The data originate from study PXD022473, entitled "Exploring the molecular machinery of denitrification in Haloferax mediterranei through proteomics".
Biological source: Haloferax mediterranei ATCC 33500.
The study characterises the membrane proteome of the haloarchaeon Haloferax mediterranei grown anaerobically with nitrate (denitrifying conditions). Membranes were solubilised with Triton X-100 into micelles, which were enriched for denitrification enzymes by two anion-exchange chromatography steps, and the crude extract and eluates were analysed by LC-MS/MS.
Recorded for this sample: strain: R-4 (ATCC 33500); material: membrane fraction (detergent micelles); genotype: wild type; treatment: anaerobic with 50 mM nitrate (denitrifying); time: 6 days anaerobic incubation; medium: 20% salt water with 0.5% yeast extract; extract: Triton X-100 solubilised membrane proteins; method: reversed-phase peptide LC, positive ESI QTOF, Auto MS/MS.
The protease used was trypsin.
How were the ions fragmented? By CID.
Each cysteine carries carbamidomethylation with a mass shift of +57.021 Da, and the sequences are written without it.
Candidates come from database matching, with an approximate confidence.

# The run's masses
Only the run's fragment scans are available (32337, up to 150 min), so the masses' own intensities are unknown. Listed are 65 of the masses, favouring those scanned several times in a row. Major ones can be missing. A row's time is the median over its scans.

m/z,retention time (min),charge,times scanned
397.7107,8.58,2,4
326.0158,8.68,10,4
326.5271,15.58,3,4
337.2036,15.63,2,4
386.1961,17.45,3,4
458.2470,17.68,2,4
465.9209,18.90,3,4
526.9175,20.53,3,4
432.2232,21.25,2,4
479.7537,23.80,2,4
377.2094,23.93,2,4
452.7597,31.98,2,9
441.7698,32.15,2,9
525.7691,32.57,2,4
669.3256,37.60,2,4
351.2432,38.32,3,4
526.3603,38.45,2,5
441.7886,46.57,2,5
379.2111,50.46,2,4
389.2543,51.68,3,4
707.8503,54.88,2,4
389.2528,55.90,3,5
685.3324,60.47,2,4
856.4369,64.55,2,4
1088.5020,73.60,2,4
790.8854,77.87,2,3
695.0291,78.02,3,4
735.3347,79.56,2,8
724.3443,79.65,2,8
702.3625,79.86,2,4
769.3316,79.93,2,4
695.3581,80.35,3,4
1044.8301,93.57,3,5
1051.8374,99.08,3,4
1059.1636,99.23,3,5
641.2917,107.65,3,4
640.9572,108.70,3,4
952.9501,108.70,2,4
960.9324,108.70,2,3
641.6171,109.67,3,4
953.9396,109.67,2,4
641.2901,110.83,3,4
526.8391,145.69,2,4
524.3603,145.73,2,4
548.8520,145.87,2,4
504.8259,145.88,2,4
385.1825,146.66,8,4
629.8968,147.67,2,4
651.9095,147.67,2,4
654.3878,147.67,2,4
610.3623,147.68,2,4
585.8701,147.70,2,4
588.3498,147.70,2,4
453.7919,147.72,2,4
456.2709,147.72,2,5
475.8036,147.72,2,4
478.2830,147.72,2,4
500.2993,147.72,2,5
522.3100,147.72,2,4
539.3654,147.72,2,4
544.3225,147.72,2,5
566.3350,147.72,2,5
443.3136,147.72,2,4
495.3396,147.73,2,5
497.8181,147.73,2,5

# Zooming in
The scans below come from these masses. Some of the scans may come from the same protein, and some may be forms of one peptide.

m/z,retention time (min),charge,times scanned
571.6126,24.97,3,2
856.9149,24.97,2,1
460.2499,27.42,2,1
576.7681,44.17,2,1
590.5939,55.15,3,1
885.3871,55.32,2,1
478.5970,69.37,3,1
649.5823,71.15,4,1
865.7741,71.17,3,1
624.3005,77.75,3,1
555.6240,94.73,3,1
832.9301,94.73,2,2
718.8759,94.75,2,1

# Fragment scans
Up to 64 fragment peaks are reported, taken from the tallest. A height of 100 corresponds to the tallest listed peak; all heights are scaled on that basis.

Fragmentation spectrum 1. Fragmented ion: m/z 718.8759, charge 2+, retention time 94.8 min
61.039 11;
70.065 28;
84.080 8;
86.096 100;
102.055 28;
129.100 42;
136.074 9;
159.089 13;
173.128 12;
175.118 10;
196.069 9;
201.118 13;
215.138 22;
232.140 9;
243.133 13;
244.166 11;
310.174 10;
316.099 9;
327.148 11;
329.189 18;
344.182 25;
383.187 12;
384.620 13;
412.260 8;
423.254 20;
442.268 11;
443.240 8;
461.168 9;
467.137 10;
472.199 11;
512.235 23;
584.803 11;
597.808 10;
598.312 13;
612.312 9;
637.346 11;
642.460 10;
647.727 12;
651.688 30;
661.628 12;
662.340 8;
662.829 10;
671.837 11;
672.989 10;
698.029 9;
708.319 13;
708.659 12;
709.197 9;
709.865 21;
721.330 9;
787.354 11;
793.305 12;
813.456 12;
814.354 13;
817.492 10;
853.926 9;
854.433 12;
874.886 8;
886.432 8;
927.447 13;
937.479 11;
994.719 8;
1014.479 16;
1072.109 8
Peptide matches:
1. LETVGHYVDIYK (prob. 0.99)
Peak annotations:
61.039 11 "?";
70.065 28 "?";
84.080 8 "imm K-NH3";
86.096 100 "imm L/I";
102.055 28 "imm E";
129.100 42 "y1-H2O";
136.074 9 "imm Y";
159.089 13 "?";
173.128 12 "?";
175.118 10 "?";
196.069 9 "?";
201.118 13 "?";
215.138 22 "a2";
232.140 9 "?";
243.133 13 "b2";
244.166 11 "?";
310.174 10 "y2";
316.099 9 "?";
327.148 11 "?";
329.189 18 "?";
344.182 25 "b3";
383.187 12 "?";
384.620 13 "?";
412.260 8 "?";
423.254 20 "y3";
442.268 11 "?";
443.240 8 "?";
461.168 9 "?";
467.137 10 "?";
472.199 11 "?";
512.235 23 "?";
584.803 11 "?";
597.808 10 "y10 2+";
598.312 13 "y10 2+ isotope";
612.312 9 "?";
637.346 11 "y5";
642.460 10 "?";
647.727 12 "?";
651.688 30 "?";
661.628 12 "?";
662.340 8 "y11 2+";
662.829 10 "?";
671.837 11 "?";
672.989 10 "?";
698.029 9 "?";
708.319 13 "?";
708.659 12 "?";
709.197 9 "?";
709.865 21 "prec-H2O 2+";
721.330 9 "?";
787.354 11 "?";
793.305 12 "?";
813.456 12 "?";
814.354 13 "?";
817.492 10 "?";
853.926 9 "?";
854.433 12 "?";
874.886 8 "?";
886.432 8 "?";
927.447 13 "?";
937.479 11 "y7";
994.719 8 "?";
1014.479 16 "b9";
1072.109 8 "?"

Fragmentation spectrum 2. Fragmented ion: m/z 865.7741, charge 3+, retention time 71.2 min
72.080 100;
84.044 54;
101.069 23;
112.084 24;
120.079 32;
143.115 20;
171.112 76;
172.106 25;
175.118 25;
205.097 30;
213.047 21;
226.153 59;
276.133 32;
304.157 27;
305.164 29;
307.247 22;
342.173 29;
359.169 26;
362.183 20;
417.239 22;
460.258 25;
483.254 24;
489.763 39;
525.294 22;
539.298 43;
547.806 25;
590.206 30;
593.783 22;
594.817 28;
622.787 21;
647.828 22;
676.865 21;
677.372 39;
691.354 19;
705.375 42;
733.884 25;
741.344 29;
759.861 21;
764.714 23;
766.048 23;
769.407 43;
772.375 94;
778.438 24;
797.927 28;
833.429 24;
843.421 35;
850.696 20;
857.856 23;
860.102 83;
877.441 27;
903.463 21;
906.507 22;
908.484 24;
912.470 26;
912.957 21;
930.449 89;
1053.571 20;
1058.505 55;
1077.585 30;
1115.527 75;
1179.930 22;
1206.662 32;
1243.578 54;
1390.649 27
Peptide matches:
1. GLEPKPEINVQFGAGGASAPEELER (prob. 0.99)
Peak annotations:
72.080 100 "imm V";
84.044 54 "imm E-H2O";
101.069 23 "imm Q";
112.084 24 "?";
120.079 32 "imm F";
143.115 20 "a2";
171.112 76 "b2";
172.106 25 "?";
175.118 25 "y1";
205.097 30 "internal FG";
213.047 21 "?";
226.153 59 "internal PK";
276.133 32 "internal QF";
304.157 27 "y2";
305.164 29 "?";
307.247 22 "?";
342.173 29 "internal NVQ";
359.169 26 "?";
362.183 20 "?";
417.239 22 "y3";
460.258 25 "?";
483.254 24 "?";
489.763 39 "b9 2+";
525.294 22 "b5";
539.298 43 "b10 2+";
547.806 25 "?";
590.206 30 "?";
593.783 22 "y12 2+";
594.817 28 "b11-NH3 2+";
622.787 21 "?";
647.828 22 "?";
676.865 21 "b12 2+";
677.372 39 "?";
691.354 19 "?";
705.375 42 "b13 2+";
733.884 25 "?";
741.344 29 "?";
759.861 21 "y15 2+";
764.714 23 "?";
766.048 23 "y22 3+";
769.407 43 "b15 2+";
772.375 94 "y6";
778.438 24 "?";
797.927 28 "b16 2+";
833.429 24 "b17 2+";
843.421 35 "y7";
850.696 20 "?";
857.856 23 "?";
860.102 83 "prec-NH3 3+";
877.441 27 "?";
903.463 21 "b19-H2O 2+";
906.507 22 "?";
908.484 24 "?";
912.470 26 "b19 2+";
912.957 21 "?";
930.449 89 "y8";
1053.571 20 "?";
1058.505 55 "y10";
1077.585 30 "b10";
1115.527 75 "y11";
1179.930 22 "?";
1206.662 32 "?";
1243.578 54 "y13";
1390.649 27 "y14"

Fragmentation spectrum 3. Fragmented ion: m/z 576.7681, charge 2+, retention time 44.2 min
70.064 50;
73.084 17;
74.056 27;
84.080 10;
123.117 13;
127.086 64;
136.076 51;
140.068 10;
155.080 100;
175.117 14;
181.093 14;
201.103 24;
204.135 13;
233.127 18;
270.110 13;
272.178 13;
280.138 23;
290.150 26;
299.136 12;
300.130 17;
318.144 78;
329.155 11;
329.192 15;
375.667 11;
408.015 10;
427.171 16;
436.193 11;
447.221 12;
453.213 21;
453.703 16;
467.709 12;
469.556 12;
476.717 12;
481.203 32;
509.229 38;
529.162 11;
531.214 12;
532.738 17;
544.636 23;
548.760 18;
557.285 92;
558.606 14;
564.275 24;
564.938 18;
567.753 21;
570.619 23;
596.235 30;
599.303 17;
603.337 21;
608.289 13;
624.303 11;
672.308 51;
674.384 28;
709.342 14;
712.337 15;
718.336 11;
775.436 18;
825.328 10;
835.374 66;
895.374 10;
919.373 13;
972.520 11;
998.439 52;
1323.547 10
Peptide matches:
1. GPYYDPMGPR (prob. 0.90)
Peak annotations:
70.064 50 "imm P";
73.084 17 "?";
74.056 27 "?";
84.080 10 "?";
123.117 13 "?";
127.086 64 "a2";
136.076 51 "imm Y";
140.068 10 "?";
155.080 100 "b2";
175.117 14 "y1";
181.093 14 "?";
201.103 24 "?";
204.135 13 "?";
233.127 18 "?";
270.110 13 "?";
272.178 13 "?";
280.138 23 "?";
290.150 26 "a3";
299.136 12 "?";
300.130 17 "b3-H2O";
318.144 78 "b3";
329.155 11 "?";
329.192 15 "y3";
375.667 11 "?";
408.015 10 "?";
427.171 16 "?";
436.193 11 "?";
447.221 12 "?";
453.213 21 "a4";
453.703 16 "?";
467.709 12 "?";
469.556 12 "?";
476.717 12 "?";
481.203 32 "b4";
509.229 38 "?";
529.162 11 "?";
531.214 12 "?";
532.738 17 "?";
544.636 23 "?";
548.760 18 "?";
557.285 92 "y5";
558.606 14 "?";
564.275 24 "?";
564.938 18 "?";
567.753 21 "prec-H2O 2+";
570.619 23 "?";
596.235 30 "b5";
599.303 17 "?";
603.337 21 "?";
608.289 13 "?";
624.303 11 "?";
672.308 51 "y6";
674.384 28 "?";
709.342 14 "?";
712.337 15 "?";
718.336 11 "?";
775.436 18 "?";
825.328 10 "?";
835.374 66 "y7";
895.374 10 "?";
919.373 13 "?";
972.520 11 "?";
998.439 52 "y8";
1323.547 10 "?"

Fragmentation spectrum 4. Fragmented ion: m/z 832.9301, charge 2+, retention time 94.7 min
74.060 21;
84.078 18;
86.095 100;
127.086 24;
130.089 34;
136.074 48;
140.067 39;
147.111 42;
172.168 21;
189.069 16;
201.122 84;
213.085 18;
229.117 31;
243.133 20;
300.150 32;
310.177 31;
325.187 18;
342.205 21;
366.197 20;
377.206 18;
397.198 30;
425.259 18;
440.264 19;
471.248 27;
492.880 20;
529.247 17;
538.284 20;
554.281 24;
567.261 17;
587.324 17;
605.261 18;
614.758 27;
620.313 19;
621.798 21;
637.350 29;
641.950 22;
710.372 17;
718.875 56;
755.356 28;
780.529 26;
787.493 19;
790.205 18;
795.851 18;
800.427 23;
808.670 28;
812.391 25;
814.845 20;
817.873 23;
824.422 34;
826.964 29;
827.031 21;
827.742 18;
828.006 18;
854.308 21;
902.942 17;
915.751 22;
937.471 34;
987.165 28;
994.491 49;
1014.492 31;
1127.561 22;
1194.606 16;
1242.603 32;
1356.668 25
Relative to scan 1, this peptide measures about 228.11 Da heavier. Recurring here: scan 1's y2, y5 and y7. Moved by the same mass: that scan's b2 to 471.248 (b4 here), b9 to 1242.603 (b11 here).
Peptide matches:
1. DILETVGHYVDIYK (prob. 0.99)
Peak annotations:
74.060 21 "imm T";
84.078 18 "?";
86.095 100 "imm L/I";
127.086 24 "?";
130.089 34 "?";
136.074 48 "imm Y";
140.067 39 "?";
147.111 42 "y1";
172.168 21 "?";
189.069 16 "?";
201.122 84 "a2";
213.085 18 "?";
229.117 31 "b2";
243.133 20 "internal LE";
300.150 32 "?";
310.177 31 "y2";
325.187 18 "?";
342.205 21 "b3";
366.197 20 "?";
377.206 18 "?";
397.198 30 "?";
425.259 18 "?";
440.264 19 "?";
471.248 27 "b4";
492.880 20 "?";
529.247 17 "?";
538.284 20 "y4";
554.281 24 "b5-H2O";
567.261 17 "?";
587.324 17 "?";
605.261 18 "?";
614.758 27 "?";
620.313 19 "y5-NH3";
621.798 21 "b11 2+";
637.350 29 "y5";
641.950 22 "?";
710.372 17 "b7-H2O";
718.875 56 "y12 2+";
755.356 28 "?";
780.529 26 "?";
787.493 19 "?";
790.205 18 "?";
795.851 18 "?";
800.427 23 "y6";
808.670 28 "?";
812.391 25 "?";
814.845 20 "?";
817.873 23 "?";
824.422 34 "prec-NH3 2+";
826.964 29 "?";
827.031 21 "?";
827.742 18 "?";
828.006 18 "?";
854.308 21 "?";
902.942 17 "?";
915.751 22 "?";
937.471 34 "y7";
987.165 28 "?";
994.491 49 "y8";
1014.492 31 "?";
1127.561 22 "b10";
1194.606 16 "y10";
1242.603 32 "b11";
1356.668 25 "?"

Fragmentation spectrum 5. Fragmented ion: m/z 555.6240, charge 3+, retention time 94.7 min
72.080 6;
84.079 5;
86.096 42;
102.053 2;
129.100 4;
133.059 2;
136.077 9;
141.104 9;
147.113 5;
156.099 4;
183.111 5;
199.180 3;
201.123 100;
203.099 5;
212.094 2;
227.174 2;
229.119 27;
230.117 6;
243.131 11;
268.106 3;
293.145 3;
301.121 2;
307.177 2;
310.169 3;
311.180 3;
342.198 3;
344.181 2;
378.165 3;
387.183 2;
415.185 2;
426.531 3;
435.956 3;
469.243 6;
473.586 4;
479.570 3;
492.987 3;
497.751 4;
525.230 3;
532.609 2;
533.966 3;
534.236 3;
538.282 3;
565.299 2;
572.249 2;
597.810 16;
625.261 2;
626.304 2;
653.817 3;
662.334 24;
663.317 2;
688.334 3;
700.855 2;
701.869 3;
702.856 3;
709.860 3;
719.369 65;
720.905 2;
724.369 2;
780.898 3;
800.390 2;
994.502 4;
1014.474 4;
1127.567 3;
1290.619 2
Same neutral mass as scan 4, in a different charge state and at about the same time. Recurring here: scan 4's b2, b3, b10, y1, y4 and y8.
Peptide matches:
1. DILETVGHYVDIYK (prob. 0.99)
Peak annotations:
72.080 6 "imm V";
84.079 5 "?";
86.096 42 "imm L/I";
102.053 2 "?";
129.100 4 "?";
133.059 2 "?";
136.077 9 "imm Y";
141.104 9 "?";
147.113 5 "y1";
156.099 4 "?";
183.111 5 "?";
199.180 3 "internal IL-CO";
201.123 100 "a2";
203.099 5 "?";
212.094 2 "?";
227.174 2 "internal IL";
229.119 27 "b2";
230.117 6 "?";
243.131 11 "?";
268.106 3 "?";
293.145 3 "y2-NH3";
301.121 2 "?";
307.177 2 "?";
310.169 3 "?";
311.180 3 "?";
342.198 3 "b3";
344.181 2 "internal LET";
378.165 3 "internal YVD";
387.183 2 "?";
415.185 2 "?";
426.531 3 "?";
435.956 3 "?";
469.243 6 "y7 2+";
473.586 4 "?";
479.570 3 "?";
492.987 3 "?";
497.751 4 "y8 2+";
525.230 3 "?";
532.609 2 "?";
533.966 3 "?";
534.236 3 "?";
538.282 3 "y4";
565.299 2 "?";
572.249 2 "?";
597.810 16 "y10 2+";
625.261 2 "?";
626.304 2 "?";
653.817 3 "y11-NH3 2+";
662.334 24 "y11 2+";
663.317 2 "?";
688.334 3 "?";
700.855 2 "?";
701.869 3 "?";
702.856 3 "?";
709.860 3 "y12-H2O 2+";
719.369 65 "?";
720.905 2 "?";
724.369 2 "?";
780.898 3 "?";
800.390 2 "?";
994.502 4 "y8";
1014.474 4 "?";
1127.567 3 "b10";
1290.619 2 "?"

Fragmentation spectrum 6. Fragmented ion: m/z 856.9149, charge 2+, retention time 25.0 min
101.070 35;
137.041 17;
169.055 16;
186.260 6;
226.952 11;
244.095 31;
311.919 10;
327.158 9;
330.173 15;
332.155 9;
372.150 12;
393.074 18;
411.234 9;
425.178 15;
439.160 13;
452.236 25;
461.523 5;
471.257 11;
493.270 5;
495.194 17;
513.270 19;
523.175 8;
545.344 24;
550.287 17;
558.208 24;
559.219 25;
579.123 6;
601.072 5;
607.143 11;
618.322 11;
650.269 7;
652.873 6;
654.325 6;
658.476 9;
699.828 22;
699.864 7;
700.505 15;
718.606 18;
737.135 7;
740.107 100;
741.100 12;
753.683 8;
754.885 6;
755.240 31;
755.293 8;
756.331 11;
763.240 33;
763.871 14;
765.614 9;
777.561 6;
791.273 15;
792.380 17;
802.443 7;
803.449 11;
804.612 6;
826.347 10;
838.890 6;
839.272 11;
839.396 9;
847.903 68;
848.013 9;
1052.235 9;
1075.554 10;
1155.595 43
Peptide matches:
1. EGQQDPQQAIEEGKR (prob. 0.90)
Peak annotations:
101.070 35 "imm Q";
137.041 17 "?";
169.055 16 "?";
186.260 6 "?";
226.952 11 "?";
244.095 31 "?";
311.919 10 "?";
327.158 9 "?";
330.173 15 "?";
332.155 9 "?";
372.150 12 "?";
393.074 18 "?";
411.234 9 "?";
425.178 15 "?";
439.160 13 "?";
452.236 25 "?";
461.523 5 "?";
471.257 11 "y4-H2O";
493.270 5 "?";
495.194 17 "?";
513.270 19 "?";
523.175 8 "?";
545.344 24 "?";
550.287 17 "?";
558.208 24 "b5";
559.219 25 "?";
579.123 6 "?";
601.072 5 "?";
607.143 11 "?";
618.322 11 "?";
650.269 7 "?";
652.873 6 "?";
654.325 6 "?";
658.476 9 "?";
699.828 22 "?";
699.864 7 "?";
700.505 15 "?";
718.606 18 "?";
737.135 7 "?";
740.107 100 "?";
741.100 12 "?";
753.683 8 "?";
754.885 6 "?";
755.240 31 "?";
755.293 8 "?";
756.331 11 "?";
763.240 33 "?";
763.871 14 "y13 2+";
765.614 9 "?";
777.561 6 "?";
791.273 15 "?";
792.380 17 "y14 2+";
802.443 7 "?";
803.449 11 "?";
804.612 6 "?";
826.347 10 "?";
838.890 6 "?";
839.272 11 "?";
839.396 9 "?";
847.903 68 "prec-H2O 2+";
848.013 9 "?";
1052.235 9 "?";
1075.554 10 "?";
1155.595 43 "y10"

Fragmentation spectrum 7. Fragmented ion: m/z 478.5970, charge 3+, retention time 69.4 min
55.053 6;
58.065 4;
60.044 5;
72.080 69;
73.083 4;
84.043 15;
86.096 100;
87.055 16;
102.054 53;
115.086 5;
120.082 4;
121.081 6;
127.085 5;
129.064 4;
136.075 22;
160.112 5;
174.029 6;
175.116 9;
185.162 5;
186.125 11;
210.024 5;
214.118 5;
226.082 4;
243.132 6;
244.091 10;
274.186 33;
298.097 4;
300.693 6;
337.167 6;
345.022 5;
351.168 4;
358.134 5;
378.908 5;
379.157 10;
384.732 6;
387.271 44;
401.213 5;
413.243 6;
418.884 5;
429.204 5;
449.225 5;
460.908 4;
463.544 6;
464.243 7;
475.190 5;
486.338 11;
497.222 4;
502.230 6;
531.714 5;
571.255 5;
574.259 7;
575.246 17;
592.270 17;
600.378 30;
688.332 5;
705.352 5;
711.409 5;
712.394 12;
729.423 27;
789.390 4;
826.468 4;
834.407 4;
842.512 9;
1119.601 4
Peptide matches:
1. VNTGGYIENVLVR (prob. 0.99)
Peak annotations:
55.053 6 "?";
58.065 4 "?";
60.044 5 "?";
72.080 69 "imm V";
73.083 4 "imm V isotope";
84.043 15 "imm E-H2O";
86.096 100 "imm L/I";
87.055 16 "imm N";
102.054 53 "imm E";
115.086 5 "?";
120.082 4 "?";
121.081 6 "?";
127.085 5 "?";
129.064 4 "?";
136.075 22 "imm Y";
160.112 5 "?";
174.029 6 "?";
175.116 9 "y1";
185.162 5 "?";
186.125 11 "a2";
210.024 5 "?";
214.118 5 "b2";
226.082 4 "internal EN-H2O";
243.132 6 "internal IE";
244.091 10 "internal EN";
274.186 33 "y2";
298.097 4 "?";
300.693 6 "y5 2+";
337.167 6 "?";
345.022 5 "?";
351.168 4 "?";
358.134 5 "?";
378.908 5 "?";
379.157 10 "internal TGGY";
384.732 6 "?";
387.271 44 "y3";
401.213 5 "a5";
413.243 6 "y7-NH3 2+";
418.884 5 "?";
429.204 5 "b5";
449.225 5 "?";
460.908 4 "?";
463.544 6 "?";
464.243 7 "?";
475.190 5 "?";
486.338 11 "y4";
497.222 4 "?";
502.230 6 "?";
531.714 5 "?";
571.255 5 "?";
574.259 7 "b6-H2O";
575.246 17 "b6-NH3";
592.270 17 "b6";
600.378 30 "y5";
688.332 5 "b7-NH3";
705.352 5 "b7";
711.409 5 "y6-H2O";
712.394 12 "y6-NH3";
729.423 27 "y6";
789.390 4 "?";
826.468 4 "?";
834.407 4 "b8";
842.512 9 "y7";
1119.601 4 "y10"

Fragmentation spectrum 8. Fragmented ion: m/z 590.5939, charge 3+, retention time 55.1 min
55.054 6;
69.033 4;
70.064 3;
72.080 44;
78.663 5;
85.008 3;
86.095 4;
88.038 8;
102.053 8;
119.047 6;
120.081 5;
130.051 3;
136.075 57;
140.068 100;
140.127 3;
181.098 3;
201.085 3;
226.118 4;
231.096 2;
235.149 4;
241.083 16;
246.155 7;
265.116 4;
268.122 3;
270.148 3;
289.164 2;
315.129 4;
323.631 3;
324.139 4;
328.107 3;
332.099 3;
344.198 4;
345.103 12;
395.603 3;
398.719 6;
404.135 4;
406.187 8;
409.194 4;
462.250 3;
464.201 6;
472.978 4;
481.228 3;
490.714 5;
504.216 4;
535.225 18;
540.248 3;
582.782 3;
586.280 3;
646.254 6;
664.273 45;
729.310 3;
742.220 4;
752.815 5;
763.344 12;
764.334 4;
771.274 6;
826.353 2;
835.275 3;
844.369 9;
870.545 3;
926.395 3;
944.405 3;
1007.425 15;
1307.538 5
Peptide matches:
1. DNDKIEEYVEECAR (prob. 0.99)
Peak annotations:
55.054 6 "?";
69.033 4 "?";
70.064 3 "?";
72.080 44 "imm V";
78.663 5 "?";
85.008 3 "?";
86.095 4 "imm L/I";
88.038 8 "a1";
102.053 8 "?";
119.047 6 "?";
120.081 5 "?";
130.051 3 "?";
136.075 57 "imm Y";
140.068 100 "?";
140.127 3 "?";
181.098 3 "?";
201.085 3 "?";
226.118 4 "?";
231.096 2 "?";
235.149 4 "?";
241.083 16 "?";
246.155 7 "y2";
265.116 4 "?";
268.122 3 "y4 2+";
270.148 3 "?";
289.164 2 "?";
315.129 4 "?";
323.631 3 "y5-H2O 2+";
324.139 4 "?";
328.107 3 "?";
332.099 3 "?";
344.198 4 "?";
345.103 12 "b3";
395.603 3 "?";
398.719 6 "?";
404.135 4 "?";
406.187 8 "y3";
409.194 4 "?";
462.250 3 "?";
464.201 6 "?";
472.978 4 "?";
481.228 3 "?";
490.714 5 "?";
504.216 4 "b8 2+";
535.225 18 "y4";
540.248 3 "?";
582.782 3 "?";
586.280 3 "b5";
646.254 6 "y5-H2O";
664.273 45 "y5";
729.310 3 "?";
742.220 4 "?";
752.815 5 "?";
763.344 12 "y6";
764.334 4 "?";
771.274 6 "?";
826.353 2 "b7-H2O";
835.275 3 "?";
844.369 9 "b7";
870.545 3 "?";
926.395 3 "y7";
944.405 3 "?";
1007.425 15 "b8";
1307.538 5 "?"

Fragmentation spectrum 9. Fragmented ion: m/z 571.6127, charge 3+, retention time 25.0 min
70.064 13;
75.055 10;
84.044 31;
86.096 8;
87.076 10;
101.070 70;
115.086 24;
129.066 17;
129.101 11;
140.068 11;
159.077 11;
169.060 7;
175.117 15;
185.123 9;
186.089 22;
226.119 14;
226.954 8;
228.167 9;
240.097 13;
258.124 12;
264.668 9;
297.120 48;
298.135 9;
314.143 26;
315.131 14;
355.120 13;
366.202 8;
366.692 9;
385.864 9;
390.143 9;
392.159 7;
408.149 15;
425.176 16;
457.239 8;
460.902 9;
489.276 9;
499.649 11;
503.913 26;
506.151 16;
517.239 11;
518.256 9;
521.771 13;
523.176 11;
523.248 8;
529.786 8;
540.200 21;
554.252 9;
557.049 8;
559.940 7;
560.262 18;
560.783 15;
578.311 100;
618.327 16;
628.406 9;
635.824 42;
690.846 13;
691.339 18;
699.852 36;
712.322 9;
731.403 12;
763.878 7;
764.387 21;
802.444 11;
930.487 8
Peptide matches:
1. EGQQDPQQAIEEGKR (prob. 0.99)
Peak annotations:
70.064 13 "imm P";
75.055 10 "?";
84.044 31 "imm E-H2O";
86.096 8 "imm L/I";
87.076 10 "?";
101.070 70 "imm Q";
115.086 24 "?";
129.066 17 "?";
129.101 11 "?";
140.068 11 "?";
159.077 11 "a2";
169.060 7 "b2-H2O";
175.117 15 "y1";
185.123 9 "?";
186.089 22 "internal GQ";
226.119 14 "internal PQ";
226.954 8 "?";
228.167 9 "?";
240.097 13 "?";
258.124 12 "?";
264.668 9 "?";
297.120 48 "b3-H2O";
298.135 9 "?";
314.143 26 "internal GQQ";
315.131 14 "b3";
355.120 13 "?";
366.202 8 "y6 2+";
366.692 9 "?";
385.864 9 "?";
390.143 9 "?";
392.159 7 "?";
408.149 15 "?";
425.176 16 "b4-H2O";
457.239 8 "y8-NH3 2+";
460.902 9 "?";
489.276 9 "y4";
499.649 11 "?";
503.913 26 "?";
506.151 16 "?";
517.239 11 "?";
518.256 9 "?";
521.771 13 "?";
523.176 11 "?";
523.248 8 "?";
529.786 8 "y9 2+";
540.200 21 "b5-H2O";
554.252 9 "?";
557.049 8 "?";
559.940 7 "?";
560.262 18 "?";
560.783 15 "?";
578.311 100 "y10 2+";
618.327 16 "y5";
628.406 9 "?";
635.824 42 "y11 2+";
690.846 13 "y12-H2O 2+";
691.339 18 "y12-NH3 2+";
699.852 36 "y12 2+";
712.322 9 "?";
731.403 12 "y6";
763.878 7 "y13 2+";
764.387 21 "?";
802.444 11 "y7";
930.487 8 "y8"

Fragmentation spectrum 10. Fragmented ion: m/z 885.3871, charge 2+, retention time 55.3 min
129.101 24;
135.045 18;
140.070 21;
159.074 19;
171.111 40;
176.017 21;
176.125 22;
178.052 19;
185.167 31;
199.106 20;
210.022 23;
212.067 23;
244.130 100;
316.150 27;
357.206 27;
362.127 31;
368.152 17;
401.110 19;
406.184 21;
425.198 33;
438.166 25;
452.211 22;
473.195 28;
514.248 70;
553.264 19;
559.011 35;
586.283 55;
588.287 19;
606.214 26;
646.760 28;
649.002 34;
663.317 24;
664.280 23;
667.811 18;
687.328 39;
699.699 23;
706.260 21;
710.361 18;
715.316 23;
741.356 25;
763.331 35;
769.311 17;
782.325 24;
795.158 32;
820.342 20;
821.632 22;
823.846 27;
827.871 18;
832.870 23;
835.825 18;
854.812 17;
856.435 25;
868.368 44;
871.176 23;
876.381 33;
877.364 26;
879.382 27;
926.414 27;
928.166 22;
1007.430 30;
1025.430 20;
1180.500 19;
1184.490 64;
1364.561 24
Same neutral mass as scan 8, in a different charge state and at about the same time. Shared peaks include that scan's b5, b8, y3, y5, y6 and y7.
Peptide matches:
1. DNDKIEEYVEECAR (prob. 0.99)
Peak annotations:
129.101 24 "?";
135.045 18 "?";
140.070 21 "?";
159.074 19 "?";
171.111 40 "?";
176.017 21 "?";
176.125 22 "?";
178.052 19 "?";
185.167 31 "?";
199.106 20 "?";
210.022 23 "?";
212.067 23 "b2-H2O";
244.130 100 "?";
316.150 27 "?";
357.206 27 "?";
362.127 31 "?";
368.152 17 "?";
401.110 19 "?";
406.184 21 "y3";
425.198 33 "?";
438.166 25 "?";
452.211 22 "?";
473.195 28 "b4";
514.248 70 "?";
553.264 19 "?";
559.011 35 "?";
586.283 55 "b5";
588.287 19 "?";
606.214 26 "?";
646.760 28 "?";
649.002 34 "?";
663.317 24 "?";
664.280 23 "y5";
667.811 18 "?";
687.328 39 "a6";
699.699 23 "?";
706.260 21 "?";
710.361 18 "?";
715.316 23 "b6";
741.356 25 "?";
763.331 35 "y6";
769.311 17 "?";
782.325 24 "?";
795.158 32 "?";
820.342 20 "?";
821.632 22 "?";
823.846 27 "?";
827.871 18 "y13 2+";
832.870 23 "?";
835.825 18 "?";
854.812 17 "?";
856.435 25 "?";
868.368 44 "?";
871.176 23 "?";
876.381 33 "prec-H2O 2+";
877.364 26 "?";
879.382 27 "?";
926.414 27 "y7";
928.166 22 "?";
1007.430 30 "b8";
1025.430 20 "?";
1180.500 19 "?";
1184.490 64 "y9";
1364.561 24 "b11"

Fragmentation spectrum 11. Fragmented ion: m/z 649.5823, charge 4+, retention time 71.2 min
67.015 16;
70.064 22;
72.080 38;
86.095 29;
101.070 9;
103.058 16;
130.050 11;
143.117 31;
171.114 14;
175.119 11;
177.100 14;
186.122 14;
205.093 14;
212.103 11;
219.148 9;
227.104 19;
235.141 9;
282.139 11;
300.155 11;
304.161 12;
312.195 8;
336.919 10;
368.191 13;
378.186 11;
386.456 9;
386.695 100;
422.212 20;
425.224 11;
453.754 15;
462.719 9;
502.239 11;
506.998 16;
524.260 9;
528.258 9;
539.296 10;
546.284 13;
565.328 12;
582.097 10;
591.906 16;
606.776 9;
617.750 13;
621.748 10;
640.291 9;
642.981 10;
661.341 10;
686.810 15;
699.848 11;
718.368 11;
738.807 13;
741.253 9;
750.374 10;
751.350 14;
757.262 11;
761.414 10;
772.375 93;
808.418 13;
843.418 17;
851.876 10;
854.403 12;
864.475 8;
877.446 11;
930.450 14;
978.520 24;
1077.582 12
The same neutral mass as scan 2, at another charge and at about the same time. The peaks in common include scan 2's b2, b10, b10 2+, y1, y2, y6, y7 and y8.
Peptide matches:
1. GLEPKPEINVQFGAGGASAPEELER (prob. 0.90)
Peak annotations:
67.015 16 "?";
70.064 22 "imm P";
72.080 38 "imm V";
86.095 29 "imm L/I";
101.070 9 "imm Q";
103.058 16 "?";
130.050 11 "?";
143.117 31 "a2";
171.114 14 "b2";
175.119 11 "y1";
177.100 14 "?";
186.122 14 "?";
205.093 14 "?";
212.103 11 "?";
219.148 9 "?";
227.104 19 "internal EP";
235.141 9 "?";
282.139 11 "b3-H2O";
300.155 11 "b3";
304.161 12 "y2";
312.195 8 "?";
336.919 10 "?";
368.191 13 "?";
378.186 11 "y6-NH3 2+";
386.456 9 "?";
386.695 100 "y6 2+";
422.212 20 "y7 2+";
425.224 11 "?";
453.754 15 "?";
462.719 9 "?";
502.239 11 "?";
506.998 16 "?";
524.260 9 "?";
528.258 9 "?";
539.296 10 "b10 2+";
546.284 13 "y4";
565.328 12 "internal PKPEI";
582.097 10 "?";
591.906 16 "?";
606.776 9 "?";
617.750 13 "?";
621.748 10 "?";
640.291 9 "?";
642.981 10 "?";
661.341 10 "?";
686.810 15 "?";
699.848 11 "?";
718.368 11 "?";
738.807 13 "?";
741.253 9 "?";
750.374 10 "?";
751.350 14 "y15-NH3 2+";
757.262 11 "?";
761.414 10 "?";
772.375 93 "y6";
808.418 13 "?";
843.418 17 "y7";
851.876 10 "?";
854.403 12 "?";
864.475 8 "b8";
877.446 11 "?";
930.450 14 "y8";
978.520 24 "b9";
1077.582 12 "b10"

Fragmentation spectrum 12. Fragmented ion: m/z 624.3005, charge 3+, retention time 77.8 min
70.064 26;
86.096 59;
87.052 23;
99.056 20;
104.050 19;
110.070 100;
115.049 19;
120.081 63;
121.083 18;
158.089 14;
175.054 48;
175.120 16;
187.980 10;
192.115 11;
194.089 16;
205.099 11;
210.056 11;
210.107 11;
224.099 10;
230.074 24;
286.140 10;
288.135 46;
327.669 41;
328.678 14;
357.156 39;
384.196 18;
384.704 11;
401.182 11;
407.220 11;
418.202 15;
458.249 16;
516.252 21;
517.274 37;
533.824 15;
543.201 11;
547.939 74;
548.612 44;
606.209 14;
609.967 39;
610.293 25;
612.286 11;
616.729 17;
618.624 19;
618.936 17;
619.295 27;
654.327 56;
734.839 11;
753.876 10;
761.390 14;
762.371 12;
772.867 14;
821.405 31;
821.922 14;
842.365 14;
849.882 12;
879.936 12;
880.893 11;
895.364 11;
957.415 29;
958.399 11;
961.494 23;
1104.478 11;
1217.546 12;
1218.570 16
Peptide matches:
1. (+43.01)-ADPDRPFDFLHVNER (prob. 0.75)
Peak annotations:
70.064 26 "imm P";
86.096 59 "imm L/I";
87.052 23 "?";
99.056 20 "?";
104.050 19 "?";
110.070 100 "imm H";
115.049 19 "b1";
120.081 63 "imm F";
121.083 18 "?";
158.089 14 "y1-NH3";
175.054 48 "?";
175.120 16 "y1";
187.980 10 "?";
192.115 11 "?";
194.089 16 "?";
205.099 11 "?";
210.056 11 "?";
210.107 11 "?";
224.099 10 "?";
230.074 24 "b2";
286.140 10 "?";
288.135 46 "?";
327.669 41 "y5 2+";
328.678 14 "?";
357.156 39 "?";
384.196 18 "?";
384.704 11 "?";
401.182 11 "y3-NH3";
407.220 11 "?";
418.202 15 "y3";
458.249 16 "?";
516.252 21 "internal DRPF";
517.274 37 "y4";
533.824 15 "?";
543.201 11 "?";
547.939 74 "y13 3+";
548.612 44 "?";
606.209 14 "?";
609.967 39 "?";
610.293 25 "?";
612.286 11 "?";
616.729 17 "?";
618.624 19 "prec-NH3 3+";
618.936 17 "?";
619.295 27 "?";
654.327 56 "y5";
734.839 11 "?";
753.876 10 "?";
761.390 14 "?";
762.371 12 "?";
772.867 14 "y12 2+";
821.405 31 "y13 2+";
821.922 14 "?";
842.365 14 "b7";
849.882 12 "?";
879.936 12 "?";
880.893 11 "?";
895.364 11 "?";
957.415 29 "b8";
958.399 11 "?";
961.494 23 "?";
1104.478 11 "b9";
1217.546 12 "b10";
1218.570 16 "?"

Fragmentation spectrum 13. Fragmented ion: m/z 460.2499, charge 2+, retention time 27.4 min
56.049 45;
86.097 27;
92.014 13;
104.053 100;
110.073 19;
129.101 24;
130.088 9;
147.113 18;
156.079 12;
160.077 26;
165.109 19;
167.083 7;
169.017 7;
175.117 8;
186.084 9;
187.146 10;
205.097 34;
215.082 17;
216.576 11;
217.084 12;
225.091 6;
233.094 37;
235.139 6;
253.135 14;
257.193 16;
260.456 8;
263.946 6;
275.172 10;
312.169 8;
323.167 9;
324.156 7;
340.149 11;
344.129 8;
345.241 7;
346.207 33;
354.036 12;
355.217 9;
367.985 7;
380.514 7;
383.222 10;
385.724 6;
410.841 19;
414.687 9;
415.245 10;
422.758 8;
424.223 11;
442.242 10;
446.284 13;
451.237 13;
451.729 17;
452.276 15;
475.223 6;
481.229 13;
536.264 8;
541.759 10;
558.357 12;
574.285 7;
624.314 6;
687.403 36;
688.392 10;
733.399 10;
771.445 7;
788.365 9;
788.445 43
Peptide matches:
1. MTELVAQK (prob. 0.99)
Peak annotations:
56.049 45 "?";
86.097 27 "imm L/I";
92.014 13 "?";
104.053 100 "imm M";
110.073 19 "?";
129.101 24 "y1-H2O";
130.088 9 "y1-NH3";
147.113 18 "y1";
156.079 12 "?";
160.077 26 "?";
165.109 19 "?";
167.083 7 "?";
169.017 7 "?";
175.117 8 "?";
186.084 9 "?";
187.146 10 "?";
205.097 34 "a2";
215.082 17 "b2-H2O";
216.576 11 "?";
217.084 12 "?";
225.091 6 "?";
233.094 37 "b2";
235.139 6 "?";
253.135 14 "?";
257.193 16 "?";
260.456 8 "?";
263.946 6 "?";
275.172 10 "y2";
312.169 8 "?";
323.167 9 "?";
324.156 7 "?";
340.149 11 "?";
344.129 8 "b3-H2O";
345.241 7 "?";
346.207 33 "y3";
354.036 12 "?";
355.217 9 "?";
367.985 7 "?";
380.514 7 "?";
383.222 10 "?";
385.724 6 "y7-H2O 2+";
410.841 19 "?";
414.687 9 "?";
415.245 10 "?";
422.758 8 "?";
424.223 11 "?";
442.242 10 "?";
446.284 13 "?";
451.237 13 "prec-H2O 2+";
451.729 17 "prec-NH3 2+";
452.276 15 "?";
475.223 6 "b4";
481.229 13 "?";
536.264 8 "?";
541.759 10 "?";
558.357 12 "y5";
574.285 7 "b5";
624.314 6 "?";
687.403 36 "y6";
688.392 10 "?";
733.399 10 "?";
771.445 7 "?";
788.365 9 "?";
788.445 43 "y7"

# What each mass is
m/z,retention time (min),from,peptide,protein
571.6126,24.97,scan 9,EGQQDPQQAIEEGKR,Phosphosulfolactate synthase (I3R9U1)
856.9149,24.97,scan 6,EGQQDPQQAIEEGKR,Phosphosulfolactate synthase (I3R9U1)
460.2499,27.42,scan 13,MTELVAQK,Phosphosulfolactate synthase (I3R9U1)
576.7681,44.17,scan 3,GPYYDPMGPR,Phosphosulfolactate synthase (I3R9U1)
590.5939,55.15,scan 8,DNDKIEEYVEECAR,Phosphosulfolactate synthase (I3R9U1)
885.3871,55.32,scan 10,DNDKIEEYVEECAR,Phosphosulfolactate synthase (I3R9U1)
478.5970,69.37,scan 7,VNTGGYIENVLVR,Phosphosulfolactate synthase (I3R9U1)
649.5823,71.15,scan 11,GLEPKPEINVQFGAGGASAPEELER,Phosphosulfolactate synthase (I3R9U1)
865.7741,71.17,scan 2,GLEPKPEINVQFGAGGASAPEELER,Phosphosulfolactate synthase (I3R9U1)
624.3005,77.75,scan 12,(+43.01)-ADPDRPFDFLHVNER (uncertain),"Phosphosulfolactate synthase (I3R9U1), if the peptide is right"
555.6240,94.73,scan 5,DILETVGHYVDIYK,Phosphosulfolactate synthase (I3R9U1)
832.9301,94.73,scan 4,DILETVGHYVDIYK,Phosphosulfolactate synthase (I3R9U1)
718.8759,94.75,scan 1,LETVGHYVDIYK,Phosphosulfolactate synthase (I3R9U1)

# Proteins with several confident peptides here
- Scans 1, 2, 3, 4, 5, 6, 7, 8, 9, 10, 11 and 13: 8 peptides of Phosphosulfolactate synthase (HFX_5167, I3R9U1). These scans cover residues 30-39, 43-56, 84-110 and 133-180 of its 275 residues. Scan 12 may belong here too.